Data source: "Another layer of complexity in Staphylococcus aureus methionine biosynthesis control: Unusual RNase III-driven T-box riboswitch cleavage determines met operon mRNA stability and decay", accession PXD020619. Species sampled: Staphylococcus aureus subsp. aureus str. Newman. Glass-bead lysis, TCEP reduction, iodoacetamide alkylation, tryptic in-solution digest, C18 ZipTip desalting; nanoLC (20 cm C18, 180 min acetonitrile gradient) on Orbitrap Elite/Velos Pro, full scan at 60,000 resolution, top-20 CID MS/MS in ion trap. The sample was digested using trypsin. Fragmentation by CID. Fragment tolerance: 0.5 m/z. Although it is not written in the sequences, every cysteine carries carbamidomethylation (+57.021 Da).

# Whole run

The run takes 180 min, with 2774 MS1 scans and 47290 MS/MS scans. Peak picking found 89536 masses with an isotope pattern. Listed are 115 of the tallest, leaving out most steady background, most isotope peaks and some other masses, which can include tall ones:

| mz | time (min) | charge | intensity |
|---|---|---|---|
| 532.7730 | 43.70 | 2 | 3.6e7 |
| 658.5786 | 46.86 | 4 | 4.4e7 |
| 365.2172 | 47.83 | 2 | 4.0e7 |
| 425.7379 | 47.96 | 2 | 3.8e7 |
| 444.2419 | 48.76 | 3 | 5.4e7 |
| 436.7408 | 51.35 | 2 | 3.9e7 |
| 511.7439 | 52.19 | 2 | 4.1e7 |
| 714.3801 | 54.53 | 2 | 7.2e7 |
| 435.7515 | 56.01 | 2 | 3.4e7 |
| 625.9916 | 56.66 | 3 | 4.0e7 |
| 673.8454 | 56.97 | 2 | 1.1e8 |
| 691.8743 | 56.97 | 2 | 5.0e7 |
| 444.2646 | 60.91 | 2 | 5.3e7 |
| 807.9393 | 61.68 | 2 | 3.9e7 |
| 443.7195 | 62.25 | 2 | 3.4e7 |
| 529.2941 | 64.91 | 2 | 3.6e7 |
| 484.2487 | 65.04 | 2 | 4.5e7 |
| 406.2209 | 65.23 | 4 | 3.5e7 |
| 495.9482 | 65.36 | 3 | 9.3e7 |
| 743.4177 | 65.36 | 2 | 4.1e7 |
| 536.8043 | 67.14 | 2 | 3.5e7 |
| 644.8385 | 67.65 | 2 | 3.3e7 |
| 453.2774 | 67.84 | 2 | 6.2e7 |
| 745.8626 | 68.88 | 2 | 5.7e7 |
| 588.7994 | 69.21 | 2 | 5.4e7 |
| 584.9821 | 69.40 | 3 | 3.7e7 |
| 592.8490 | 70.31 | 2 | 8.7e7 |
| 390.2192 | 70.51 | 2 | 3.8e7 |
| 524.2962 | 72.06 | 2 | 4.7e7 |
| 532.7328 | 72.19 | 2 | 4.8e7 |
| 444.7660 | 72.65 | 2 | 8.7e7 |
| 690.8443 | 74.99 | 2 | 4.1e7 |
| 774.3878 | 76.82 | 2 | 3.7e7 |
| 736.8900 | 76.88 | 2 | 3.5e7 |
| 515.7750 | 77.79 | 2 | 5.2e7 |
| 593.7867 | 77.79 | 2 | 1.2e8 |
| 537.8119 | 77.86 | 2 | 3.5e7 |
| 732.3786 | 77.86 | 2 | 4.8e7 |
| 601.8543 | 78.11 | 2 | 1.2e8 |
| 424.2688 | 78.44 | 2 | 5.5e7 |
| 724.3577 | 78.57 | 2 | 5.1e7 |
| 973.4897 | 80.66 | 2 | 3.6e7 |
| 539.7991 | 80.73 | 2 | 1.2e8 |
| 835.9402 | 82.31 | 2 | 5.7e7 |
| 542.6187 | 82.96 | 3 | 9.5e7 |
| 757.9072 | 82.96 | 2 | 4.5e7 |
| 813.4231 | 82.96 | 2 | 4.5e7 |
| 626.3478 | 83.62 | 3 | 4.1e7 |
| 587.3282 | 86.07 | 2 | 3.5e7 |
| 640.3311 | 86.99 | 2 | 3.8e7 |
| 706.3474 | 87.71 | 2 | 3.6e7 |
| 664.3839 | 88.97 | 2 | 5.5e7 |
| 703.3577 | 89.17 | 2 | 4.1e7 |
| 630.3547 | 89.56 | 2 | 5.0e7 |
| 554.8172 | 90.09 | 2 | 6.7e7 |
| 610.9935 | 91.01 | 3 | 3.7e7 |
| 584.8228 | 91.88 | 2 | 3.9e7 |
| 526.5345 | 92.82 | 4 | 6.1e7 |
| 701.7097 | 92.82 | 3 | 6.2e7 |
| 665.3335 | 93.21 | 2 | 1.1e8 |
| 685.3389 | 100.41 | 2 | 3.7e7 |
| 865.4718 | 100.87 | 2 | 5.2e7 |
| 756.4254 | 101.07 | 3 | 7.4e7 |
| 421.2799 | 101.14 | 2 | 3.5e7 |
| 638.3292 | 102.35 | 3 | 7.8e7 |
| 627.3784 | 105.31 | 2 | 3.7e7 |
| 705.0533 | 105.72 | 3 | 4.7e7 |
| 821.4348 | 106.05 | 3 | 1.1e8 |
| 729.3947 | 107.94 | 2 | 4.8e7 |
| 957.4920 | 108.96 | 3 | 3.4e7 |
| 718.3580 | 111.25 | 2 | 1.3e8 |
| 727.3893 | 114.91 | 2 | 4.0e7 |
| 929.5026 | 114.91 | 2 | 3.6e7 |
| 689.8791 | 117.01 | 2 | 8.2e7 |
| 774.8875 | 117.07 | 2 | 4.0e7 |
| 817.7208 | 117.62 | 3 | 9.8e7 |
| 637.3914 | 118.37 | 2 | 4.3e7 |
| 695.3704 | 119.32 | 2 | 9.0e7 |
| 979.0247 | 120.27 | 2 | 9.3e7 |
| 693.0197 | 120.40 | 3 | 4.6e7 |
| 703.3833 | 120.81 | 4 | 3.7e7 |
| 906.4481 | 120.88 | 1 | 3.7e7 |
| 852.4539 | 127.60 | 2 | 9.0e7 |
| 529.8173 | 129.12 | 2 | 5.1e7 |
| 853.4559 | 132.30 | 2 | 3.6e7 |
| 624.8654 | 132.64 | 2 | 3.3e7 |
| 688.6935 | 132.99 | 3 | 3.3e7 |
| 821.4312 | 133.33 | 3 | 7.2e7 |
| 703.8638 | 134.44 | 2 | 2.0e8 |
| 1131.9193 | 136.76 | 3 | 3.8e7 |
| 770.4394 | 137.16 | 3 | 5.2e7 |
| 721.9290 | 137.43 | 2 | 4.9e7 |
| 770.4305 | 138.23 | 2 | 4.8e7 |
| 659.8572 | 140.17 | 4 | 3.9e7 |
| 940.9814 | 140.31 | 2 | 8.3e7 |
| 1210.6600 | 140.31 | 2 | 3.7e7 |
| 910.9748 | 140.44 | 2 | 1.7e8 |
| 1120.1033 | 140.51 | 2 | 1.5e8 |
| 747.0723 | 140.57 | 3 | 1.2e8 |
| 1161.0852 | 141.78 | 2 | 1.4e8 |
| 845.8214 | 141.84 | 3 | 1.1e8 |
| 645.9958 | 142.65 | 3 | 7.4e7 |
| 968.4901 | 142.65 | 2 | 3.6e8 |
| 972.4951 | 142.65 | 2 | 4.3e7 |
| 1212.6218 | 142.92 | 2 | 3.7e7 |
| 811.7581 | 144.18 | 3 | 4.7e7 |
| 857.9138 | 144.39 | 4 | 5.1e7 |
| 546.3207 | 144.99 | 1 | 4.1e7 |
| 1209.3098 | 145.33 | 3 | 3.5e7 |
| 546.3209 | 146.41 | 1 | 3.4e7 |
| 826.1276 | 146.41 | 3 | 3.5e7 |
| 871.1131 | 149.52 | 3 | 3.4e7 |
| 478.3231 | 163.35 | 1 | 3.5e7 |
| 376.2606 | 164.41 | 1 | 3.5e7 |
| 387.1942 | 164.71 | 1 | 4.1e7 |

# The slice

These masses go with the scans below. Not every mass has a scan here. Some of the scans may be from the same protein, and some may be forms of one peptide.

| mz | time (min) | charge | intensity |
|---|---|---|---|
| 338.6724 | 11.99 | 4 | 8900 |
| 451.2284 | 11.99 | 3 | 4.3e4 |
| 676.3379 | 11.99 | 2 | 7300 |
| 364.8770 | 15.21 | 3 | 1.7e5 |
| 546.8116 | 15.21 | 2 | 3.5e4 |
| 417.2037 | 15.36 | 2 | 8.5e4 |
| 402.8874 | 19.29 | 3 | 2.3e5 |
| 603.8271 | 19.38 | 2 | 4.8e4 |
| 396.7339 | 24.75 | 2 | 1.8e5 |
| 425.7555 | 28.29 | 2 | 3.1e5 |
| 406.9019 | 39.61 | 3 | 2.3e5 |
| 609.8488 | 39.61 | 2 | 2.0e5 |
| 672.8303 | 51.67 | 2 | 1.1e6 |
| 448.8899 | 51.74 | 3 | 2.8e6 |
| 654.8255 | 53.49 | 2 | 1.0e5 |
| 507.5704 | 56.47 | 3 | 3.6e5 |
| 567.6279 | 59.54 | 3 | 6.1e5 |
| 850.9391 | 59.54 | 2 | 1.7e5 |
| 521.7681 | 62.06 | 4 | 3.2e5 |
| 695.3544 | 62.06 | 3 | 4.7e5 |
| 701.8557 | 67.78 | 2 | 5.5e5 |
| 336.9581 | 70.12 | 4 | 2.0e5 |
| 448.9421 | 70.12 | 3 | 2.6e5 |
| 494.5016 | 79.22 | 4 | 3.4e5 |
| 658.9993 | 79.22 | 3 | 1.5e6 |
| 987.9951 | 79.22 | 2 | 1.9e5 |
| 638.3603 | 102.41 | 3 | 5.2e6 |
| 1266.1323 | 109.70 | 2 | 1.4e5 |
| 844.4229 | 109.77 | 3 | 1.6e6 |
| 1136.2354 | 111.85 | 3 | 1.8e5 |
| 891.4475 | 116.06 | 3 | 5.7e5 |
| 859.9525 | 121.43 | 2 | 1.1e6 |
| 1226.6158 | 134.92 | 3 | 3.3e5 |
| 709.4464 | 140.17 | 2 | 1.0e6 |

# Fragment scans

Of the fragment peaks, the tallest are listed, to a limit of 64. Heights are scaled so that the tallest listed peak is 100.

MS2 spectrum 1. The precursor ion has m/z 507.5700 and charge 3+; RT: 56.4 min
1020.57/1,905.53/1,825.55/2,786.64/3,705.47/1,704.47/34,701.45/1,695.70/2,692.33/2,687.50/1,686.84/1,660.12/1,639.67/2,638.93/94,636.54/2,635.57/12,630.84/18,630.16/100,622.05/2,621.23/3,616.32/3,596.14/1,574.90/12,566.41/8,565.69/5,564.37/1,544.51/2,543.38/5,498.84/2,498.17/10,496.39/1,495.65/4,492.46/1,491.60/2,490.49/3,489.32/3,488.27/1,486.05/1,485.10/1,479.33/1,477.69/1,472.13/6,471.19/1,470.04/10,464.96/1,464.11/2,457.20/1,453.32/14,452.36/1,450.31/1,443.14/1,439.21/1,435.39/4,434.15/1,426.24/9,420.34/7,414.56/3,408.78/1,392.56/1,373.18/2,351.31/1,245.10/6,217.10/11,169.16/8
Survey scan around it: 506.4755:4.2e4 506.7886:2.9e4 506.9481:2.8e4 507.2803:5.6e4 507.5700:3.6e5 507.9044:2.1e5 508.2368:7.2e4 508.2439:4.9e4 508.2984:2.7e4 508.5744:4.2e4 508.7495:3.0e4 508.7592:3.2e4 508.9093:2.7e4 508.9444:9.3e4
Match: LMQQDGFHEPYR [99%]
From: Homoserine kinase (thrB, A6QGN2)
Annotated peaks:
a2: 217.10
b2: 245.10
b3: 373.18
y10+++: 426.24
y3: 435.39
y7++: 453.32
y11+++: 470.04
y9++: 574.90
b5: 616.32
y10-H2O++ or y10-NH3++: 630.16
y10++: 638.93
y11++: 704.47

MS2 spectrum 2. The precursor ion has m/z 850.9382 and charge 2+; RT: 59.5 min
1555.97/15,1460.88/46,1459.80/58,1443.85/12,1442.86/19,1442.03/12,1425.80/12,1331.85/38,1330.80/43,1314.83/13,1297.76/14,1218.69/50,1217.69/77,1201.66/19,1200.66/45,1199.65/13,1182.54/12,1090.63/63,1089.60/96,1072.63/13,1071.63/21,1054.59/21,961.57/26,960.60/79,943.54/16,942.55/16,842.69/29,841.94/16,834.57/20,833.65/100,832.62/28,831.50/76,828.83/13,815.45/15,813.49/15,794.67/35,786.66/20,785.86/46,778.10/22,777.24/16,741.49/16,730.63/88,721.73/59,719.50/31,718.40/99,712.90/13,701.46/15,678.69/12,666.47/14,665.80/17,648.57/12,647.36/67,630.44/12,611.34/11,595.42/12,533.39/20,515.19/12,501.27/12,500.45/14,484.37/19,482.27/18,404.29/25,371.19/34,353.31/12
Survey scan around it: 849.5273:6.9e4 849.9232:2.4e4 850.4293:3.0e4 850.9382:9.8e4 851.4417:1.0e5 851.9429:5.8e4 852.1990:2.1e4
Match: LQELQEELANEKEK [99%]
From: Chaperone protein ClpB (clpB, Q99VB5)
Annotated peaks:
b3-H2O: 353.31
b3: 371.19
y3: 404.29
b4: 484.37
y4: 533.39
b5-NH3: 595.42
y5-NH3: 630.44
y5: 647.36
y11++: 665.80
y6-NH3: 701.46
y6: 718.40
y6 isotope: 719.50
y12++: 730.63
b6: 741.49
b13++: 778.10
y13++: 794.67
y7-H2O: 813.49
y7: 831.50
y7 isotope: 832.62
precursor-H2O++: 841.94
y8-H2O: 942.55
y8: 960.60
y8 isotope: 961.57
b9: 1054.59
y9: 1089.60
y9 isotope: 1090.63
y10-H2O: 1199.65
y10-NH3: 1200.66
y10-NH3 isotope: 1201.66
y10: 1217.69
y10 isotope: 1218.69
b11: 1297.76
y11: 1330.80
y11 isotope: 1331.85
b12: 1425.80
y12: 1459.80
y12 isotope: 1460.88

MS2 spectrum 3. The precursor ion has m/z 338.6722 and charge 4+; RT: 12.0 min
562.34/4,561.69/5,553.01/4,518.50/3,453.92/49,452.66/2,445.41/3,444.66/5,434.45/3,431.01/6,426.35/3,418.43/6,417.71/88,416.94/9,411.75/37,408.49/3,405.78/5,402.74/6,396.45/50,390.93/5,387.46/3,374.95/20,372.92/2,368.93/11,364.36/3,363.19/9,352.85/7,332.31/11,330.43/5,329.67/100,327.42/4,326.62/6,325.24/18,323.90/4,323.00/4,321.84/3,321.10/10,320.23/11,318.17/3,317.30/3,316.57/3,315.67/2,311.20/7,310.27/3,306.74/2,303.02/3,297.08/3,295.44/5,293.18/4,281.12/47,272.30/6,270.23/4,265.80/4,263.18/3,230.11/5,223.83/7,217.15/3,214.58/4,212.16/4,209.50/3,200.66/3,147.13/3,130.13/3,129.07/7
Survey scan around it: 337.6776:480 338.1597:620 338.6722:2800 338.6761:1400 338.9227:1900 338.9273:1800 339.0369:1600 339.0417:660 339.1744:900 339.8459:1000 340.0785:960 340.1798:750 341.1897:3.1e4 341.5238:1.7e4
Match: TKSEDSNVKTDK [99%]
From: Uncharacterized protein (NWMN_0677, A0A0H3K7H0)
Annotated peaks:
y1: 147.13
b2: 230.11
b5++: 281.12
y3: 363.19
y3 isotope: 364.36
y10+++: 374.95
y7++: 396.45
y11+++: 417.71
y8++: 453.92

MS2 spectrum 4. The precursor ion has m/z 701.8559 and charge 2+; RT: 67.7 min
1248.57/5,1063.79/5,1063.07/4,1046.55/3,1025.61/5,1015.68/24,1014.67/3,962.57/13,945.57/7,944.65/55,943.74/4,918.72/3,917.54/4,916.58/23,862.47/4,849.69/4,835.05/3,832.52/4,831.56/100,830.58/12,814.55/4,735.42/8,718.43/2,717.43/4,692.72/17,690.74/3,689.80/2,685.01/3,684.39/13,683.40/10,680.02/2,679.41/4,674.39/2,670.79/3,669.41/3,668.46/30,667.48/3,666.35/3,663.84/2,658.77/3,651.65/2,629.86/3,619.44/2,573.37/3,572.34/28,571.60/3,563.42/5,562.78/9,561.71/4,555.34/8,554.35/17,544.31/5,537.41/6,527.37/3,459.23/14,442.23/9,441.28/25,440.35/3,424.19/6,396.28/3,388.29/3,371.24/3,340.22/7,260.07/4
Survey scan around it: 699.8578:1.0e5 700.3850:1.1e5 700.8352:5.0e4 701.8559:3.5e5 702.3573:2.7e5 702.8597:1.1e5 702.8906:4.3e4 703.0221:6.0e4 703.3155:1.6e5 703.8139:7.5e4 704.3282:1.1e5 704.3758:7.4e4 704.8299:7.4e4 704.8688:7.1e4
Match: SGDQAIYNITGQK[+8.0142] [99%]
From: Coproheme decarboxylase (chdC, A6QEP0)
Annotated peaks:
b3: 260.07
y3: 340.22
b4-NH3: 371.24
b4: 388.29
b5-H2O or y4: 441.28
b5: 459.23
y5-NH3: 537.41
a6: 544.31
y5 or b6-H2O: 554.35
b6: 572.34
b6 isotope: 573.37
y11++: 629.86
y6: 668.46
y6 isotope: 669.41
precursor-H2O++: 692.72
b7-H2O: 717.43
b7: 735.42
y7-NH3: 814.55
y7: 831.56
y8: 944.65
b9: 962.57
y9: 1015.68
b10-NH3: 1046.55
b12: 1248.57

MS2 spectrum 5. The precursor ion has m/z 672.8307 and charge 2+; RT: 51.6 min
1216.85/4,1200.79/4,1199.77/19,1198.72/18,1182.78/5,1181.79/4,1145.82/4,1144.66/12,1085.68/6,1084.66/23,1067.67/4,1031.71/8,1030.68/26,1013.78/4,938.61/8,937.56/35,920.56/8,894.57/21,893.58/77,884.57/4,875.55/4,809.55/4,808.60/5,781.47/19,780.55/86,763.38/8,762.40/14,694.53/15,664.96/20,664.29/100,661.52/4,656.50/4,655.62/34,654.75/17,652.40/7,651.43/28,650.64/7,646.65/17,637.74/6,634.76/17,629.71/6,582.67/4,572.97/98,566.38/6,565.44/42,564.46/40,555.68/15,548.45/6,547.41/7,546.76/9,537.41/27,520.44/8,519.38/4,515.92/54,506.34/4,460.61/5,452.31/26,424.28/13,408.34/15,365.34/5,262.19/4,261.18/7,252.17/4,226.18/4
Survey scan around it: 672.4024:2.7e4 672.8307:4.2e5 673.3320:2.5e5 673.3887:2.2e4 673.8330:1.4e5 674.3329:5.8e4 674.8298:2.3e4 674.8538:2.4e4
Match: SLNHIENEFNK [99%]
From: Coproheme decarboxylase (chdC, A6QEP0)
Annotated peaks:
y2: 261.18
y3: 408.34
a4: 424.28
b4: 452.31
y8++: 515.92
y4-H2O: 519.38
y4-NH3: 520.44
y4: 537.41
b5-H2O: 547.41
b5: 565.44
b5 isotope: 566.38
y9++: 572.97
y5: 651.43
y5 isotope: 652.40
precursor-H2O++: 664.29
b6: 694.53
y6-H2O: 762.40
y6: 780.55
y6 isotope: 781.47
b7: 808.60
y7-H2O: 875.55
y7: 893.58
y7 isotope: 894.57
b8-NH3: 920.56
b8: 937.56
b8 isotope: 938.61
y8: 1030.68
y8 isotope: 1031.71
b9-NH3: 1067.67
b9: 1084.66
b9 isotope: 1085.68
y9: 1144.66
y9 isotope: 1145.82
b10-NH3: 1181.79
b10: 1198.72

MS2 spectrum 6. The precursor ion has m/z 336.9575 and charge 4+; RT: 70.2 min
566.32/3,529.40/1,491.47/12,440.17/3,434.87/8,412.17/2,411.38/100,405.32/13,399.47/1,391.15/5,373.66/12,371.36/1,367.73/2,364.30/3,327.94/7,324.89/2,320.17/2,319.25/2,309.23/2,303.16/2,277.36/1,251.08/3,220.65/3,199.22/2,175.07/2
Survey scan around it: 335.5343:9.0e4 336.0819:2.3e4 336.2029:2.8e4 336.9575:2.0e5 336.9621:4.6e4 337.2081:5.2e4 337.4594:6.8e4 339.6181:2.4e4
Match: LLHLSDILHKR [99%]
From: Chaperone protein ClpB (clpB, Q99VB5)
Annotated peaks:
y3++: 220.65
y8+++: 327.94
b3: 364.30
y9+++: 373.66
y10-H2O+++: 405.32
y10+++: 411.38
y7++: 434.87
y3: 440.17
y8++: 491.47

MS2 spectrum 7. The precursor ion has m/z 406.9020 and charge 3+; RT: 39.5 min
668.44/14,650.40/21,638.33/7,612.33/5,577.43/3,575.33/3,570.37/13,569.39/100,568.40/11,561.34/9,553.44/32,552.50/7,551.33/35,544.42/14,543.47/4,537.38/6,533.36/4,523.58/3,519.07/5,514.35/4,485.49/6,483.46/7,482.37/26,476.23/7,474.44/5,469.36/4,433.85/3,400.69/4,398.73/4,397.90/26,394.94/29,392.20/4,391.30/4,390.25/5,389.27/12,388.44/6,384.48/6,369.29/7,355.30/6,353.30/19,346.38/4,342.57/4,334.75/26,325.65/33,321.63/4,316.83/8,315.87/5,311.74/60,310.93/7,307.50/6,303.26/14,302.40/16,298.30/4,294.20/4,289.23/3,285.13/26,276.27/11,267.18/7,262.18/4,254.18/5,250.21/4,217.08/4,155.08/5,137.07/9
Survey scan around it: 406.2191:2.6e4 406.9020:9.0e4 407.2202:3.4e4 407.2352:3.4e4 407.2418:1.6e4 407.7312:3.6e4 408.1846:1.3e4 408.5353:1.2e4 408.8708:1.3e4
Match: LK[+8.0142]DGEVSEVVK[+8.0142] [99%]
From: Foldase protein PrsA (prsA, A6QI23)
Annotated peaks:
y1-H2O: 137.07
y1: 155.08
b2: 250.21
y2: 254.18
b5++ or y5-H2O++: 276.27
y5++: 285.13
b6++: 325.65
y6++: 334.75
y3: 353.30
y4: 482.37
y10-H2O++: 544.42
b5: 551.33
b5 isotope: 552.50
y10++: 553.44
y5: 569.39
y5 isotope: 570.37
b6: 650.40
y6: 668.44

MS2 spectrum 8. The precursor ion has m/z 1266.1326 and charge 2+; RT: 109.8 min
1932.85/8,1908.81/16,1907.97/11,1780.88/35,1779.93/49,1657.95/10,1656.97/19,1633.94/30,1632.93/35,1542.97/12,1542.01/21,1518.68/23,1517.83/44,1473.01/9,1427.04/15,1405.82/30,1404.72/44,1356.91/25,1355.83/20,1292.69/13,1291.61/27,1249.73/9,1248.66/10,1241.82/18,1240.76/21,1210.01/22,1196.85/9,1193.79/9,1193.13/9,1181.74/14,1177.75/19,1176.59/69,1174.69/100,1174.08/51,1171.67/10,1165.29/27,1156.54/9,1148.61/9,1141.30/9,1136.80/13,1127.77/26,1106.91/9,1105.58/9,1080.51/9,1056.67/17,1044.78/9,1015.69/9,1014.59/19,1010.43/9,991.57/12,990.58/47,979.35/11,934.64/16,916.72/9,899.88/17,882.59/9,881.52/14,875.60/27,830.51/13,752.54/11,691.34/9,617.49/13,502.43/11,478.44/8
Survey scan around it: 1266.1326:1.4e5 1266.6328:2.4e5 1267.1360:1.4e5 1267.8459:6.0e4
Match: IAPTIQKFDILDADDEEDQNLK [99%]
From: Probable DNA-directed RNA polymerase subunit delta (rpoE, A6QIX2)
Annotated peaks:
b5-H2O: 478.44
y4: 502.43
y5: 617.49
b7: 752.54
y7: 875.60
y15-H2O++ or b8-H2O: 881.52
y8: 990.58
y8 isotope: 991.57
b9: 1014.59
b9 isotope: 1015.69
y9: 1105.58
b10: 1127.77
b20++: 1136.80
y20-H2O++: 1165.29
y20++: 1174.08
y10: 1176.59
y10 isotope: 1177.75
b11: 1240.76
b11 isotope: 1241.82
y11: 1291.61
y11 isotope: 1292.69
b12: 1355.83
y12: 1404.72
y12 isotope: 1405.82
b13: 1427.04
y13: 1517.83
y13 isotope: 1518.68
b14: 1542.01
b14 isotope: 1542.97
y14: 1632.93
y14 isotope: 1633.94
b15: 1656.97
b15 isotope: 1657.95
y15: 1779.93
y15 isotope: 1780.88
y16: 1907.97

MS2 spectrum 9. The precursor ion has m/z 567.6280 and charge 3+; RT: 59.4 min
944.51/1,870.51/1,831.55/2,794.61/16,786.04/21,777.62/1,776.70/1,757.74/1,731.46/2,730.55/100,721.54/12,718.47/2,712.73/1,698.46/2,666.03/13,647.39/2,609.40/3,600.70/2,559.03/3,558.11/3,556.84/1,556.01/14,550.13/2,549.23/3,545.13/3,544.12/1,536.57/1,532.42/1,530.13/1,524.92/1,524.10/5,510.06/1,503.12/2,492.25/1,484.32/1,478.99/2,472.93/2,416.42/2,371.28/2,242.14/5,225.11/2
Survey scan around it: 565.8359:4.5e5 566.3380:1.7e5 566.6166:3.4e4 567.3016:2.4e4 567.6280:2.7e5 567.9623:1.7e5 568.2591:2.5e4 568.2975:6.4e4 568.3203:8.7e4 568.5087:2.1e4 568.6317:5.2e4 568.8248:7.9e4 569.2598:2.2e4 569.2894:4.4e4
The same neutral mass as scan 2, at another charge and at about the same time. The peaks in common include scan 2's y6, y7, y11++, y12++ and y13++.
Match: LQELQEELANEKEK [99%]
From: Chaperone protein ClpB (clpB, Q99VB5)
Annotated peaks:
b2: 242.14
y10++: 609.40
y11++: 666.03
y6: 718.47
y12-H2O++: 721.54
y12++: 730.55
y13++: 794.61
y7: 831.55
b7: 870.51

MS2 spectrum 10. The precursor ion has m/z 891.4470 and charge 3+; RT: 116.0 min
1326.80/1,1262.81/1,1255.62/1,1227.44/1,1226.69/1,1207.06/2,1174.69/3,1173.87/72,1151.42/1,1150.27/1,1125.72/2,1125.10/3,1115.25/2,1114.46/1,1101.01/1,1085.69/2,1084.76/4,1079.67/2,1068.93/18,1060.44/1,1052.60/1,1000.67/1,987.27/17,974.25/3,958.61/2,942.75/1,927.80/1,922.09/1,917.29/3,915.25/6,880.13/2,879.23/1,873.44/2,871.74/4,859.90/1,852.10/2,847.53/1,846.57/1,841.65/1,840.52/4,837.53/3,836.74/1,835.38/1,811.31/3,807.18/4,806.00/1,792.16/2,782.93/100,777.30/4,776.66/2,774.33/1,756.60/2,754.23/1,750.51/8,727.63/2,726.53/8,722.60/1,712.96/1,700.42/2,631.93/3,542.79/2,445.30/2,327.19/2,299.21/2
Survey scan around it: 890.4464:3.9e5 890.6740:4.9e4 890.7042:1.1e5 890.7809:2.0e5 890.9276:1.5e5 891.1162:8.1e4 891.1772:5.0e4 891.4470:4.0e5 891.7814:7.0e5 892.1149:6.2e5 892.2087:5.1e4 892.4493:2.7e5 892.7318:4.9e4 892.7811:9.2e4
Match: YYPIYGSSELGKDDPFNPAIALNK [99%]
From: Protein DltD (dltD, A0A0H3K6Z5)
Annotated peaks:
b2: 327.19
y4: 445.30
y10++: 542.79
y7: 726.53
y7 isotope: 727.63
y22+++: 782.93
y15++: 807.18
y8: 840.52
y8 isotope: 841.65
y16++: 871.74
y17++: 915.25
b16++: 917.29
y18++: 958.61
b17++: 974.25
y19++: 987.27
y20++: 1068.93
y10: 1084.76
y10 isotope: 1085.69
y21++: 1125.10
y22++: 1173.87

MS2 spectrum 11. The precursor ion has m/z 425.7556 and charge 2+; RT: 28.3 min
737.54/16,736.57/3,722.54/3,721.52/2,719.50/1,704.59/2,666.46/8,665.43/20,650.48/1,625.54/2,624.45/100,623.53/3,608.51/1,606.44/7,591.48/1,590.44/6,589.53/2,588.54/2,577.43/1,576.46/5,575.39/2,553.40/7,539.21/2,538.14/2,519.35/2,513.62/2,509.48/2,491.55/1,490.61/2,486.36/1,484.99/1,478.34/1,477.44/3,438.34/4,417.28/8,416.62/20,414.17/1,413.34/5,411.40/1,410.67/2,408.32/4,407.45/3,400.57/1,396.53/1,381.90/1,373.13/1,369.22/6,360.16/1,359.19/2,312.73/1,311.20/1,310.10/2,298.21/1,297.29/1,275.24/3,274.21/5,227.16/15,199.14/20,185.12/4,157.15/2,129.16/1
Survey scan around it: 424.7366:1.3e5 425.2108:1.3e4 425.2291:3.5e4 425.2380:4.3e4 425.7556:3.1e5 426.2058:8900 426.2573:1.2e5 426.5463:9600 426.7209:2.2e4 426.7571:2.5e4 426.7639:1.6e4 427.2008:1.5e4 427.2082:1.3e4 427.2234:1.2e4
Match: ILADKYK [99%]
From: Foldase protein PrsA (prsA, A6QI23)
Annotated peaks:
a2: 199.14
b2: 227.16
b4: 413.34
b4 isotope: 414.17
precursor-H2O++: 416.62
y3: 438.34
y4: 553.40
y5-H2O: 606.44
y5: 624.45
y5 isotope: 625.54
y6: 737.54

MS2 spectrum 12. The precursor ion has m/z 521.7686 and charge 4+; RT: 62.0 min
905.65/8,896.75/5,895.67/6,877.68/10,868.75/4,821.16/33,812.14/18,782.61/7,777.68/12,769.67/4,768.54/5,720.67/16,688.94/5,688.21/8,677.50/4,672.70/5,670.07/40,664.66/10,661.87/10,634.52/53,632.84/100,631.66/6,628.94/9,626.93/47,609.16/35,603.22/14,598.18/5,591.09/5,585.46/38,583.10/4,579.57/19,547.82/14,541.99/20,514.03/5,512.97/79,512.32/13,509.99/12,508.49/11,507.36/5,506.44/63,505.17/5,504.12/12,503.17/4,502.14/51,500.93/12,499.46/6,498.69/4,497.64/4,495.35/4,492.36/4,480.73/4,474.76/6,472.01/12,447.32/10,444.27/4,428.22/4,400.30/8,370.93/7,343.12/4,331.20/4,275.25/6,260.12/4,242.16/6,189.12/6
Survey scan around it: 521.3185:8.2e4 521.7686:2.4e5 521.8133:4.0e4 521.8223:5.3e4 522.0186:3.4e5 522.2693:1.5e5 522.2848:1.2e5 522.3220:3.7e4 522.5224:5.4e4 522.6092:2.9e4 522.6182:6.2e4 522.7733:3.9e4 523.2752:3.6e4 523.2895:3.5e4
Match: TSAAISNTASDVKEYVGDKK [99%]
From: Uncharacterized protein (NWMN_0651, A0A0H3K7G8)
Annotated peaks:
b2: 189.12
b3-H2O: 242.16
b3: 260.12
y2: 275.25
b4: 331.20
b5: 444.27
y4: 447.32
y15+++: 547.82
y16+++: 585.46
y17+++: 609.16
y18+++: 632.84
y11++: 634.52
y19+++: 661.87
y12++: 670.07
y13++: 720.67
y14++: 777.68
y15-H2O++: 812.14
y15++: 821.16
y16++: 877.68
b18++: 905.65

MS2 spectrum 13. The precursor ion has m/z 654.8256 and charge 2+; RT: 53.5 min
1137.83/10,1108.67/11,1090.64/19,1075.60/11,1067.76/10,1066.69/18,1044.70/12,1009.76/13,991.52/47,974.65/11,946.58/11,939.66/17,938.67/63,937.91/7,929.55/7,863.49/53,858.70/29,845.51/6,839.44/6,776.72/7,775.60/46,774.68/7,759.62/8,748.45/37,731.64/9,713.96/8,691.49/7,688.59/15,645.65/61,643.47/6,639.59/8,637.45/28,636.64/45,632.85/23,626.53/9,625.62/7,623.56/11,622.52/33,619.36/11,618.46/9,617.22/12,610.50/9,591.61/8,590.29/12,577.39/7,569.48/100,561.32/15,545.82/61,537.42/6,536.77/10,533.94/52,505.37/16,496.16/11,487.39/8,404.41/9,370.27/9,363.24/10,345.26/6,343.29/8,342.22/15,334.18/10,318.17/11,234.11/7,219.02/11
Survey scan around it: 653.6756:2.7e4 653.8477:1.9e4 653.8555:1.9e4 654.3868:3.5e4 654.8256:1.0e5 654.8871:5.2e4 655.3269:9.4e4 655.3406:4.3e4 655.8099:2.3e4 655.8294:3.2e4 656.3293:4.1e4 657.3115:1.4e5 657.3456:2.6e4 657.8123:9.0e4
Match: AFVQDGTNIESK [99%]
From: Uncharacterized protein (NWMN_2352, A0A0H3KAE9)
Annotated peaks:
b2: 219.02
y2: 234.11
b3: 318.17
y3-H2O: 345.26
y3: 363.24
y9-H2O++: 487.39
y10++: 545.82
b5: 561.32
y5: 590.29
y11-H2O++: 610.50
y11++: 619.36
precursor-H2O++: 645.65
y7: 748.45
y8-H2O: 845.51
y8: 863.49
b9-NH3: 929.55
b9: 946.58
y9: 991.52
b10: 1075.60
y10: 1090.64

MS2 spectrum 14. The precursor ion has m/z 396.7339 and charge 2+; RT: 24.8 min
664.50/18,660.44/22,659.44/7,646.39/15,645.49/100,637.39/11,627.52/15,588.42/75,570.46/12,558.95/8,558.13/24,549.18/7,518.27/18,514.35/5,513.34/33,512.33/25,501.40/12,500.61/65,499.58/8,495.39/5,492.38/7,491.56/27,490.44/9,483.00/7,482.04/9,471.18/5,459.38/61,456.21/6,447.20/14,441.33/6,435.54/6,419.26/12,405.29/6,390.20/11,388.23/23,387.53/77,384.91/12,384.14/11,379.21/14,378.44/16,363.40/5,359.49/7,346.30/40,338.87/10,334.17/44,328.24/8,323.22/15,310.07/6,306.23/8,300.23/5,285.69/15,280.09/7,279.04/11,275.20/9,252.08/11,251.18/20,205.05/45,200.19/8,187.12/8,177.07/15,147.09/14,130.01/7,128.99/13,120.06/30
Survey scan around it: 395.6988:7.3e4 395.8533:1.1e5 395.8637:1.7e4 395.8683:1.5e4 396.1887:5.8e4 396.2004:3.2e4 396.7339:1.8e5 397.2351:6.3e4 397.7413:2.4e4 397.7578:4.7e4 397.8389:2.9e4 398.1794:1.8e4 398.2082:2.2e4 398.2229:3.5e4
Match: FGEIAKK [99%]
From: Foldase protein PrsA (prsA, A6QI23)
Annotated peaks:
y1: 147.09
a2: 177.07
b2-H2O: 187.12
b2: 205.05
y2: 275.20
a3: 306.23
y6++: 323.22
y3-H2O: 328.24
b3: 334.17
y3: 346.30
precursor-H2O++: 387.53
y4-H2O: 441.33
b4: 447.20
y4: 459.38
b5: 518.27
y5: 588.42
y6: 645.49

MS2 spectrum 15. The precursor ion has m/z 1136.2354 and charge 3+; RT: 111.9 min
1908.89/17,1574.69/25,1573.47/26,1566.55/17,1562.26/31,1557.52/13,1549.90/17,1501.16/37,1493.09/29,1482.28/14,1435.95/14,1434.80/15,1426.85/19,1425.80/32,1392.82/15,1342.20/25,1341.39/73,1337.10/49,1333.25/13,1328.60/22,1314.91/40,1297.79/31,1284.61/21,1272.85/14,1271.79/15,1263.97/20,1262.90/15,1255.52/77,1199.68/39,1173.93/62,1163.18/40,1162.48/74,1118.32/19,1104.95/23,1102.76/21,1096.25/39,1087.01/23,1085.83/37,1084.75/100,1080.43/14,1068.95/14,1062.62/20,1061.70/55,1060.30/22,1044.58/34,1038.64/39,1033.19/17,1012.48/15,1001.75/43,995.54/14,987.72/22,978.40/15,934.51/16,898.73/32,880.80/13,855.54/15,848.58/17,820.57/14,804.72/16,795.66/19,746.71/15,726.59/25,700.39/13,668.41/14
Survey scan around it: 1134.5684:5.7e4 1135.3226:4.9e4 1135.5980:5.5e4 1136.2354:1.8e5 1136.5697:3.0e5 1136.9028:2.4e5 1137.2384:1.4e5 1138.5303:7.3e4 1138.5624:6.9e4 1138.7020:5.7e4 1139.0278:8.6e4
Against scan 10, this peptide measures about 734.37 Da heavier. Shared peaks include scan 10's y7, y10, y20++ and y22++. Moved by the same mass, divided by the ion's charge: scan 10's b2 to 1061.70 (b8 here), b17++ to 1341.39 (b23++ here).
Match: LYESNKYYPIYGSSELGKDDPFNPAIALNK [90%]
From: Protein DltD (dltD, A0A0H3K6Z5)
Annotated peaks:
y7: 726.59
b12++: 746.71
y25+++: 934.51
y9: 987.72
y28+++ or b8-NH3: 1044.58
b8: 1061.70
b8 isotope: 1062.62
y20++: 1068.95
y10: 1084.75
y10 isotope: 1085.83
b19++: 1104.95
b20++: 1162.48
y22++: 1173.93
y11: 1199.68
y23++: 1255.52
b10: 1271.79
b10 isotope: 1272.85
y12: 1314.91
y24++: 1337.10
b23++: 1341.39
b11: 1434.80
b11 isotope: 1435.95
y27++: 1501.16

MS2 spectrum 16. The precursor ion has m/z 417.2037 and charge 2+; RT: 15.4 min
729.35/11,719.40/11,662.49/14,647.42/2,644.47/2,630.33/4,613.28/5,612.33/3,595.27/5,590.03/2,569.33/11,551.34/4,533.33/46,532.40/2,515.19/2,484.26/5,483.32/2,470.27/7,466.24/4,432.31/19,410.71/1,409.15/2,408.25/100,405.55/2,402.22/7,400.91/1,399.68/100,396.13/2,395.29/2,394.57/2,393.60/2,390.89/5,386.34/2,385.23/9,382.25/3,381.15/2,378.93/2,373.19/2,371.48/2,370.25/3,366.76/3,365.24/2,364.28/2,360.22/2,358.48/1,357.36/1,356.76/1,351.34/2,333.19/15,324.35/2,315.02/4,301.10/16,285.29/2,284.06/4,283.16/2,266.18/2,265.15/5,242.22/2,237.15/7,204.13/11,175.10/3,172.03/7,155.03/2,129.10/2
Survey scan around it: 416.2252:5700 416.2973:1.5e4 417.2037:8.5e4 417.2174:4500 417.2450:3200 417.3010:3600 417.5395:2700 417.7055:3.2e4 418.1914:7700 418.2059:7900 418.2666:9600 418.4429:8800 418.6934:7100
Match: NGETVEGK [99%]
From: Uncharacterized protein (NWMN_0677, A0A0H3K7H0)
Annotated peaks:
y1-H2O: 129.10
b2: 172.03
y2: 204.13
b3-H2O: 283.16
b3-NH3: 284.06
b3: 301.10
y3: 333.19
b4-NH3: 385.23
b4-NH3 isotope: 386.34
b4: 402.22
precursor-H2O++: 408.25
y4: 432.31
b5-H2O: 483.32
b5-NH3: 484.26
y5: 533.33
b6-H2O: 612.33
b6-NH3: 613.28
b6: 630.33
y6: 662.49
y7: 719.40

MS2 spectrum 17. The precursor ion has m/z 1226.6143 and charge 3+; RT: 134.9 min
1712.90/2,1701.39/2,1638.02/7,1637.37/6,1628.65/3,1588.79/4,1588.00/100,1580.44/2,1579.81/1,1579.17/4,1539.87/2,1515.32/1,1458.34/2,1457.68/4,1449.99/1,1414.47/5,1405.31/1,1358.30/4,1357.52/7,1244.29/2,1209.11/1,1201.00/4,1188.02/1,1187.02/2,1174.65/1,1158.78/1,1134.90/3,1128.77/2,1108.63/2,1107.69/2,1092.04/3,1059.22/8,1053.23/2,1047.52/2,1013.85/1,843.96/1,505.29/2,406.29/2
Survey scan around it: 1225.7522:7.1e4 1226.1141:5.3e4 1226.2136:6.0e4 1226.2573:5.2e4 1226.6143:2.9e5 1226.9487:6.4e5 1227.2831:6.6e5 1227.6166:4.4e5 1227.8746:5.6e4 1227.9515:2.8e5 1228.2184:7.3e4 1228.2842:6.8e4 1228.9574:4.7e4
Match: no reliable match

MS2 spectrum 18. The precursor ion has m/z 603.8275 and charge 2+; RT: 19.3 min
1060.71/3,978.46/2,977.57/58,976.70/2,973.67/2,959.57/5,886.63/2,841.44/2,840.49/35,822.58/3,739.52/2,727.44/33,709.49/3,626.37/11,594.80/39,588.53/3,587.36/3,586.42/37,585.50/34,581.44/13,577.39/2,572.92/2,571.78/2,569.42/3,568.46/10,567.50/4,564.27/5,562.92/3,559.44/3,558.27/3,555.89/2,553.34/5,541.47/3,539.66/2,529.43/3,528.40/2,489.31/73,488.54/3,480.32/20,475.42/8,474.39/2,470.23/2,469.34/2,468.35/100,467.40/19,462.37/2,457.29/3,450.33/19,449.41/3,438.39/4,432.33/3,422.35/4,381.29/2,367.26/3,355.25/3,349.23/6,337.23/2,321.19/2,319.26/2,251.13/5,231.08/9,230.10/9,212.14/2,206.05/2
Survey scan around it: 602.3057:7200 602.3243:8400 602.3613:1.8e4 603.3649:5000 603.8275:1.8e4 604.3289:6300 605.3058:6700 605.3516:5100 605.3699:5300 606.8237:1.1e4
Match: TKHLTGTFSSK [99%]
From: Uncharacterized protein (NWMN_0677, A0A0H3K7H0)
Annotated peaks:
b2-H2O: 212.14
b2: 230.10
y3: 321.19
b3-H2O: 349.23
b3: 367.26
y4-H2O: 450.33
b4-H2O: 462.37
y4: 468.35
y4 isotope: 469.34
b4: 480.32
y9++: 489.31
b5-NH3: 564.27
b5: 581.44
precursor-H2O++: 594.80
y6: 626.37
y7-H2O: 709.49
y7: 727.44
b7: 739.52
y8-H2O: 822.58
y8: 840.49
y8 isotope: 841.44
b8: 886.63
y9-H2O: 959.57
y9: 977.57
y9 isotope: 978.46
b10: 1060.71

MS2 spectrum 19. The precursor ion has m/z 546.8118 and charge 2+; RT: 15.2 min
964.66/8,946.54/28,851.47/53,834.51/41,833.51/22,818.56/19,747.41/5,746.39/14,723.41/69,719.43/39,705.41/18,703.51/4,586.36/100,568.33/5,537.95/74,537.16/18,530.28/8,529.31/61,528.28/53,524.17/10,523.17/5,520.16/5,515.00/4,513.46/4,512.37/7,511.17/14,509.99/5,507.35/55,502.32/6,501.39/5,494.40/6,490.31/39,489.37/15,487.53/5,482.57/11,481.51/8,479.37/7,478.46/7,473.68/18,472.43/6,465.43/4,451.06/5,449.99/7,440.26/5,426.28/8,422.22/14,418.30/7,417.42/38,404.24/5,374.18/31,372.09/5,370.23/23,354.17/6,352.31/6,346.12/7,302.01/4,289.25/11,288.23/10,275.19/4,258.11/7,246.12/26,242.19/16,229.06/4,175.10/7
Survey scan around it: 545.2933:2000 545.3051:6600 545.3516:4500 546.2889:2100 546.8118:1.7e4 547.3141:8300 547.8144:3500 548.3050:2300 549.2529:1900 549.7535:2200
Match: IKQHPDVQK [99%]
From: Uncharacterized protein (NWMN_0651, A0A0H3K7G8)
Annotated peaks:
b2: 242.19
y2-NH3: 258.11
y2: 275.19
b3-H2O: 352.31
b3: 370.23
y3: 374.18
y7++: 426.28
y8-H2O++: 481.51
y4 or b4-H2O: 489.37
y8++ or b4-NH3: 490.31
b4: 507.35
precursor-H2O++: 537.95
y5-H2O: 568.33
y5: 586.36
y6-H2O: 705.41
b6: 719.43
y6: 723.41
b7: 818.56
y7-H2O: 833.51
y7: 851.47
b8: 946.54

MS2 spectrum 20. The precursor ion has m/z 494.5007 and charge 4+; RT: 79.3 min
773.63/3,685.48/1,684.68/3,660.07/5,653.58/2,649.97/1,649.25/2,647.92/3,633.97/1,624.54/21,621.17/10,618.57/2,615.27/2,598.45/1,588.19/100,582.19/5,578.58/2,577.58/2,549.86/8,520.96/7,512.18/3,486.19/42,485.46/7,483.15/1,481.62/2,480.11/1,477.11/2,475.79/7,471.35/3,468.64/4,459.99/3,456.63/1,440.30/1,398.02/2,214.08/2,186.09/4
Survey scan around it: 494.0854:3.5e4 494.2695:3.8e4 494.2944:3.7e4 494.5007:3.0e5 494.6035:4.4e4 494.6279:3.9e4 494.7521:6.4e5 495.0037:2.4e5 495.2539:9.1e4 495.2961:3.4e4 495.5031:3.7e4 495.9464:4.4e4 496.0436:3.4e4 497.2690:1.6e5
Match: NVDLSKYDEVTIYCKK [99%]
From: Uncharacterized protein (NWMN_0677, A0A0H3K7H0)
Annotated peaks:
a2: 186.09
y8++: 520.96
y13+++: 549.86
y9++: 578.58
y14+++: 588.19
y15+++: 621.17
y10++: 660.07

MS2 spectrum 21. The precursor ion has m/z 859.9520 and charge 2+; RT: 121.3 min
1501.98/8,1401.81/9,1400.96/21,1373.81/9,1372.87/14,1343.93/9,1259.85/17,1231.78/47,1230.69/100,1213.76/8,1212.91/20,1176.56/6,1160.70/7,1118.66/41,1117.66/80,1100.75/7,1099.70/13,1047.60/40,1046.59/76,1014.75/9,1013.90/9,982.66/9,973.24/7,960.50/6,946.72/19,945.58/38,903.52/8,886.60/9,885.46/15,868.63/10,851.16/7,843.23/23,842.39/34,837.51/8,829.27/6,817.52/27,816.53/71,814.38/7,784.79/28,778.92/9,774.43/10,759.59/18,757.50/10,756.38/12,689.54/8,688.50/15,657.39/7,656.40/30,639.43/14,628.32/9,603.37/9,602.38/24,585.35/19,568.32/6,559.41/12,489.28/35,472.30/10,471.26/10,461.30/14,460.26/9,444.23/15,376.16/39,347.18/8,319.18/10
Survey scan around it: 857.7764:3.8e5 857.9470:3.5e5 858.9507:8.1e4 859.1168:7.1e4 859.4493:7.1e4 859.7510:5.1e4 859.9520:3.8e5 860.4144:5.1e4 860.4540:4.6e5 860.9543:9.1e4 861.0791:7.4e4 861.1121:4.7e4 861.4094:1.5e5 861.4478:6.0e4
Match: TVEDNRTSLTDQVLK [85%]
From: Protein DltD (dltD, A0A0H3K6Z5)
Annotated peaks:
b5: 559.41
y5-NH3: 585.35
y5: 602.38
y5 isotope: 603.37
y7: 816.53
y7 isotope: 817.52
precursor-H2O++: 851.16
b8-H2O: 885.46
b8-H2O isotope: 886.60
b8 or y8: 903.52
b10-H2O: 1099.70
b10-H2O isotope: 1100.75
b10: 1117.66
b10 isotope: 1118.66
y10: 1160.70
y12-NH3: 1372.87
y12-NH3 isotope: 1373.81
y13-NH3: 1501.98

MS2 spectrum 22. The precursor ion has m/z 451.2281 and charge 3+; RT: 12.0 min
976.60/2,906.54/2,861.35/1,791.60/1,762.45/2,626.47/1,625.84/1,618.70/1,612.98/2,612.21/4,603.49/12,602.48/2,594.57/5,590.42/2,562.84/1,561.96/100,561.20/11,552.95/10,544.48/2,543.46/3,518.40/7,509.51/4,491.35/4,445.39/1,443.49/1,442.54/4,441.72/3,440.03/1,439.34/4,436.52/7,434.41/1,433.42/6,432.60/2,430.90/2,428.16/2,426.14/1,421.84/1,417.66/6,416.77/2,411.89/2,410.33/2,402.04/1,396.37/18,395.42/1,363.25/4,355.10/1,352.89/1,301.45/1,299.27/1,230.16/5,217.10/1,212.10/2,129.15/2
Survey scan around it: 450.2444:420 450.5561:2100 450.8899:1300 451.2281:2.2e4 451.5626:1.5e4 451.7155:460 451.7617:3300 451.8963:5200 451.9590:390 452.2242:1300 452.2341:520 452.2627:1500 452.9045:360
Same neutral mass as scan 3, in a different charge state and at about the same time. Shared peaks include scan 3's b2, y3, y7++ and y11+++.
Match: TKSEDSNVKTDK [99%]
From: Uncharacterized protein (NWMN_0677, A0A0H3K7H0)
Annotated peaks:
y1-H2O: 129.15
b2-H2O: 212.10
b2: 230.16
y3: 363.25
y7++: 396.37
y11+++: 417.66
y4: 491.35
y9-H2O++: 509.51
y9++: 518.40
y10-H2O++: 552.95
b5: 561.20
y10++: 561.96
b11-H2O++: 594.57
b11++: 603.49
y8: 906.54

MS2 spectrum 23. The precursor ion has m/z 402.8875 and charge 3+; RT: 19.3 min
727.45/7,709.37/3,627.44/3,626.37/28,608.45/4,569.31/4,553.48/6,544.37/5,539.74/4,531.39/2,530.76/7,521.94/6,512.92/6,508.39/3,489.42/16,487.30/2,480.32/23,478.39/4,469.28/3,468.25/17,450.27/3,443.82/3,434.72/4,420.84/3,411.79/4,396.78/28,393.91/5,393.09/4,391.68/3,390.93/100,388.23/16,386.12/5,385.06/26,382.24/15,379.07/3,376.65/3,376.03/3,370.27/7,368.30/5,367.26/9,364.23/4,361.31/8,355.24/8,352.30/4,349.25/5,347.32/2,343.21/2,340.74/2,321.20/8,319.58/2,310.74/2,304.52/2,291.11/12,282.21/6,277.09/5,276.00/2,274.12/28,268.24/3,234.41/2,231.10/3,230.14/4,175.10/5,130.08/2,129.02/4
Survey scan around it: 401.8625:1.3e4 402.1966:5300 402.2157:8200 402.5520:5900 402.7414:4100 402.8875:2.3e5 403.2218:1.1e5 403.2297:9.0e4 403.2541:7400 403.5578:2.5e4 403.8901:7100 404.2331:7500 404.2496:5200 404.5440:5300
The same neutral mass as scan 18, at another charge and at about the same time. Shared peaks include scan 18's b2, b3, b4, y3, y4, y6, y7 and y9++.
Match: TKHLTGTFSSK [99%]
From: Uncharacterized protein (NWMN_0677, A0A0H3K7H0)
Annotated peaks:
b2: 230.14
b5++: 291.11
y3: 321.20
b3-H2O: 349.25
y7-H2O++: 355.24
y7++: 364.23
b3: 367.26
b7++: 370.27
b8++: 443.82
y4-H2O: 450.27
y4: 468.25
y4 isotope: 469.28
b4: 480.32
b9++: 487.30
y9++: 489.42
y5: 569.31
y6: 626.37
y6 isotope: 627.44
y7: 727.45

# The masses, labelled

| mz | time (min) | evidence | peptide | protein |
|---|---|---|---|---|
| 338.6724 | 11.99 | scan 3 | TKSEDSNVKTDK | Uncharacterized protein (A0A0H3K7H0) |
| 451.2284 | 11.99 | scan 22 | TKSEDSNVKTDK | Uncharacterized protein (A0A0H3K7H0) |
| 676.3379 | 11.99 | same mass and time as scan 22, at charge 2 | TKSEDSNVKTDK | Uncharacterized protein (A0A0H3K7H0) |
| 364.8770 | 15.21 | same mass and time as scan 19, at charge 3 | IKQHPDVQK | Uncharacterized protein (A0A0H3K7G8) |
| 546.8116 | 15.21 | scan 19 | IKQHPDVQK | Uncharacterized protein (A0A0H3K7G8) |
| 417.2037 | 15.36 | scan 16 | NGETVEGK | Uncharacterized protein (A0A0H3K7H0) |
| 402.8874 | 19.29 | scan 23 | TKHLTGTFSSK | Uncharacterized protein (A0A0H3K7H0) |
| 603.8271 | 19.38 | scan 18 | TKHLTGTFSSK | Uncharacterized protein (A0A0H3K7H0) |
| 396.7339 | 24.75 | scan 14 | FGEIAKK | prsA |
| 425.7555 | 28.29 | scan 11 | ILADKYK | prsA |
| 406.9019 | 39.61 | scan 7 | LK[+8.0142]DGEVSEVVK[+8.0142] | prsA |
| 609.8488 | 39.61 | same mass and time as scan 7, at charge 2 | LK[+8.0142]DGEVSEVVK[+8.0142] | prsA |
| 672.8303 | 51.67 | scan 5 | SLNHIENEFNK | chdC |
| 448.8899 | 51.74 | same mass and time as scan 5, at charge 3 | SLNHIENEFNK | chdC |
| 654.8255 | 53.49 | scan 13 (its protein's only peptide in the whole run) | AFVQDGTNIESK | Uncharacterized protein (A0A0H3KAE9) (rests on one peptide) |
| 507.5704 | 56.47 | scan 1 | LMQQDGFHEPYR | thrB |
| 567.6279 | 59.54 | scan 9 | LQELQEELANEKEK | clpB |
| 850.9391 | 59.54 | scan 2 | LQELQEELANEKEK | clpB |
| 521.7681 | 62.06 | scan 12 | TSAAISNTASDVKEYVGDKK | Uncharacterized protein (A0A0H3K7G8) |
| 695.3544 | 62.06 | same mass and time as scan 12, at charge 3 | TSAAISNTASDVKEYVGDKK | Uncharacterized protein (A0A0H3K7G8) |
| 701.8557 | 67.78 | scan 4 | SGDQAIYNITGQK[+8.0142] | chdC |
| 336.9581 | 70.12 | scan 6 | LLHLSDILHKR | clpB |
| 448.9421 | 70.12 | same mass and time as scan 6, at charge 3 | LLHLSDILHKR | clpB |
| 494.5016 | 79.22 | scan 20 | NVDLSKYDEVTIYCKK | Uncharacterized protein (A0A0H3K7H0) |
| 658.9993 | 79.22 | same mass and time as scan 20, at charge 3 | NVDLSKYDEVTIYCKK | Uncharacterized protein (A0A0H3K7H0) |
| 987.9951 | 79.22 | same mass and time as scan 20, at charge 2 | NVDLSKYDEVTIYCKK | Uncharacterized protein (A0A0H3K7H0) |
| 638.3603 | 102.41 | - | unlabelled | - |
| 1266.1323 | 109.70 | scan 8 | IAPTIQKFDILDADDEEDQNLK | rpoE |
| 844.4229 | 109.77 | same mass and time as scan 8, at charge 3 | IAPTIQKFDILDADDEEDQNLK | rpoE |
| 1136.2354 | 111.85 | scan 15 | LYESNKYYPIYGSSELGKDDPFNPAIALNK | dltD |
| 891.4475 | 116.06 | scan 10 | YYPIYGSSELGKDDPFNPAIALNK | dltD |
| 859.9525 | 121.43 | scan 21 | TVEDNRTSLTDQVLK | dltD |
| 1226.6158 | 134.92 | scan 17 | unlabelled | - |
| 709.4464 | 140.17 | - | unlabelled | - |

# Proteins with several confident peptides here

- Scans 2, 6 and 9: 2 peptides of Chaperone protein ClpB (clpB, Q99VB5). These scans cover residues 440-453 and 563-573 of its 869 residues.
- Scans 3, 16, 18, 20, 22 and 23: 4 peptides of Uncharacterized protein (NWMN_0677, A0A0H3K7H0). These scans cover residues 37-67 and 120-135 of its 146 residues.
- Scans 4 and 5: 2 peptides of Coproheme decarboxylase (chdC, A6QEP0). These scans cover residues 55-67 and 81-91 of its 250 residues.
- Scans 7, 11 and 14: 3 peptides of Foldase protein PrsA (prsA, A6QI23). These scans cover residues 67-73, 184-190 and 223-233 of its 320 residues.
- Scans 10, 15 and 21: 3 peptides of Protein DltD (dltD, A0A0H3K6Z5). These scans cover residues 35-49 and 57-86 of its 391 residues.
- Scans 12 and 19: 2 peptides of Uncharacterized protein (NWMN_0651, A0A0H3K7G8). These scans cover residues 28-36 and 48-67 of its 227 residues.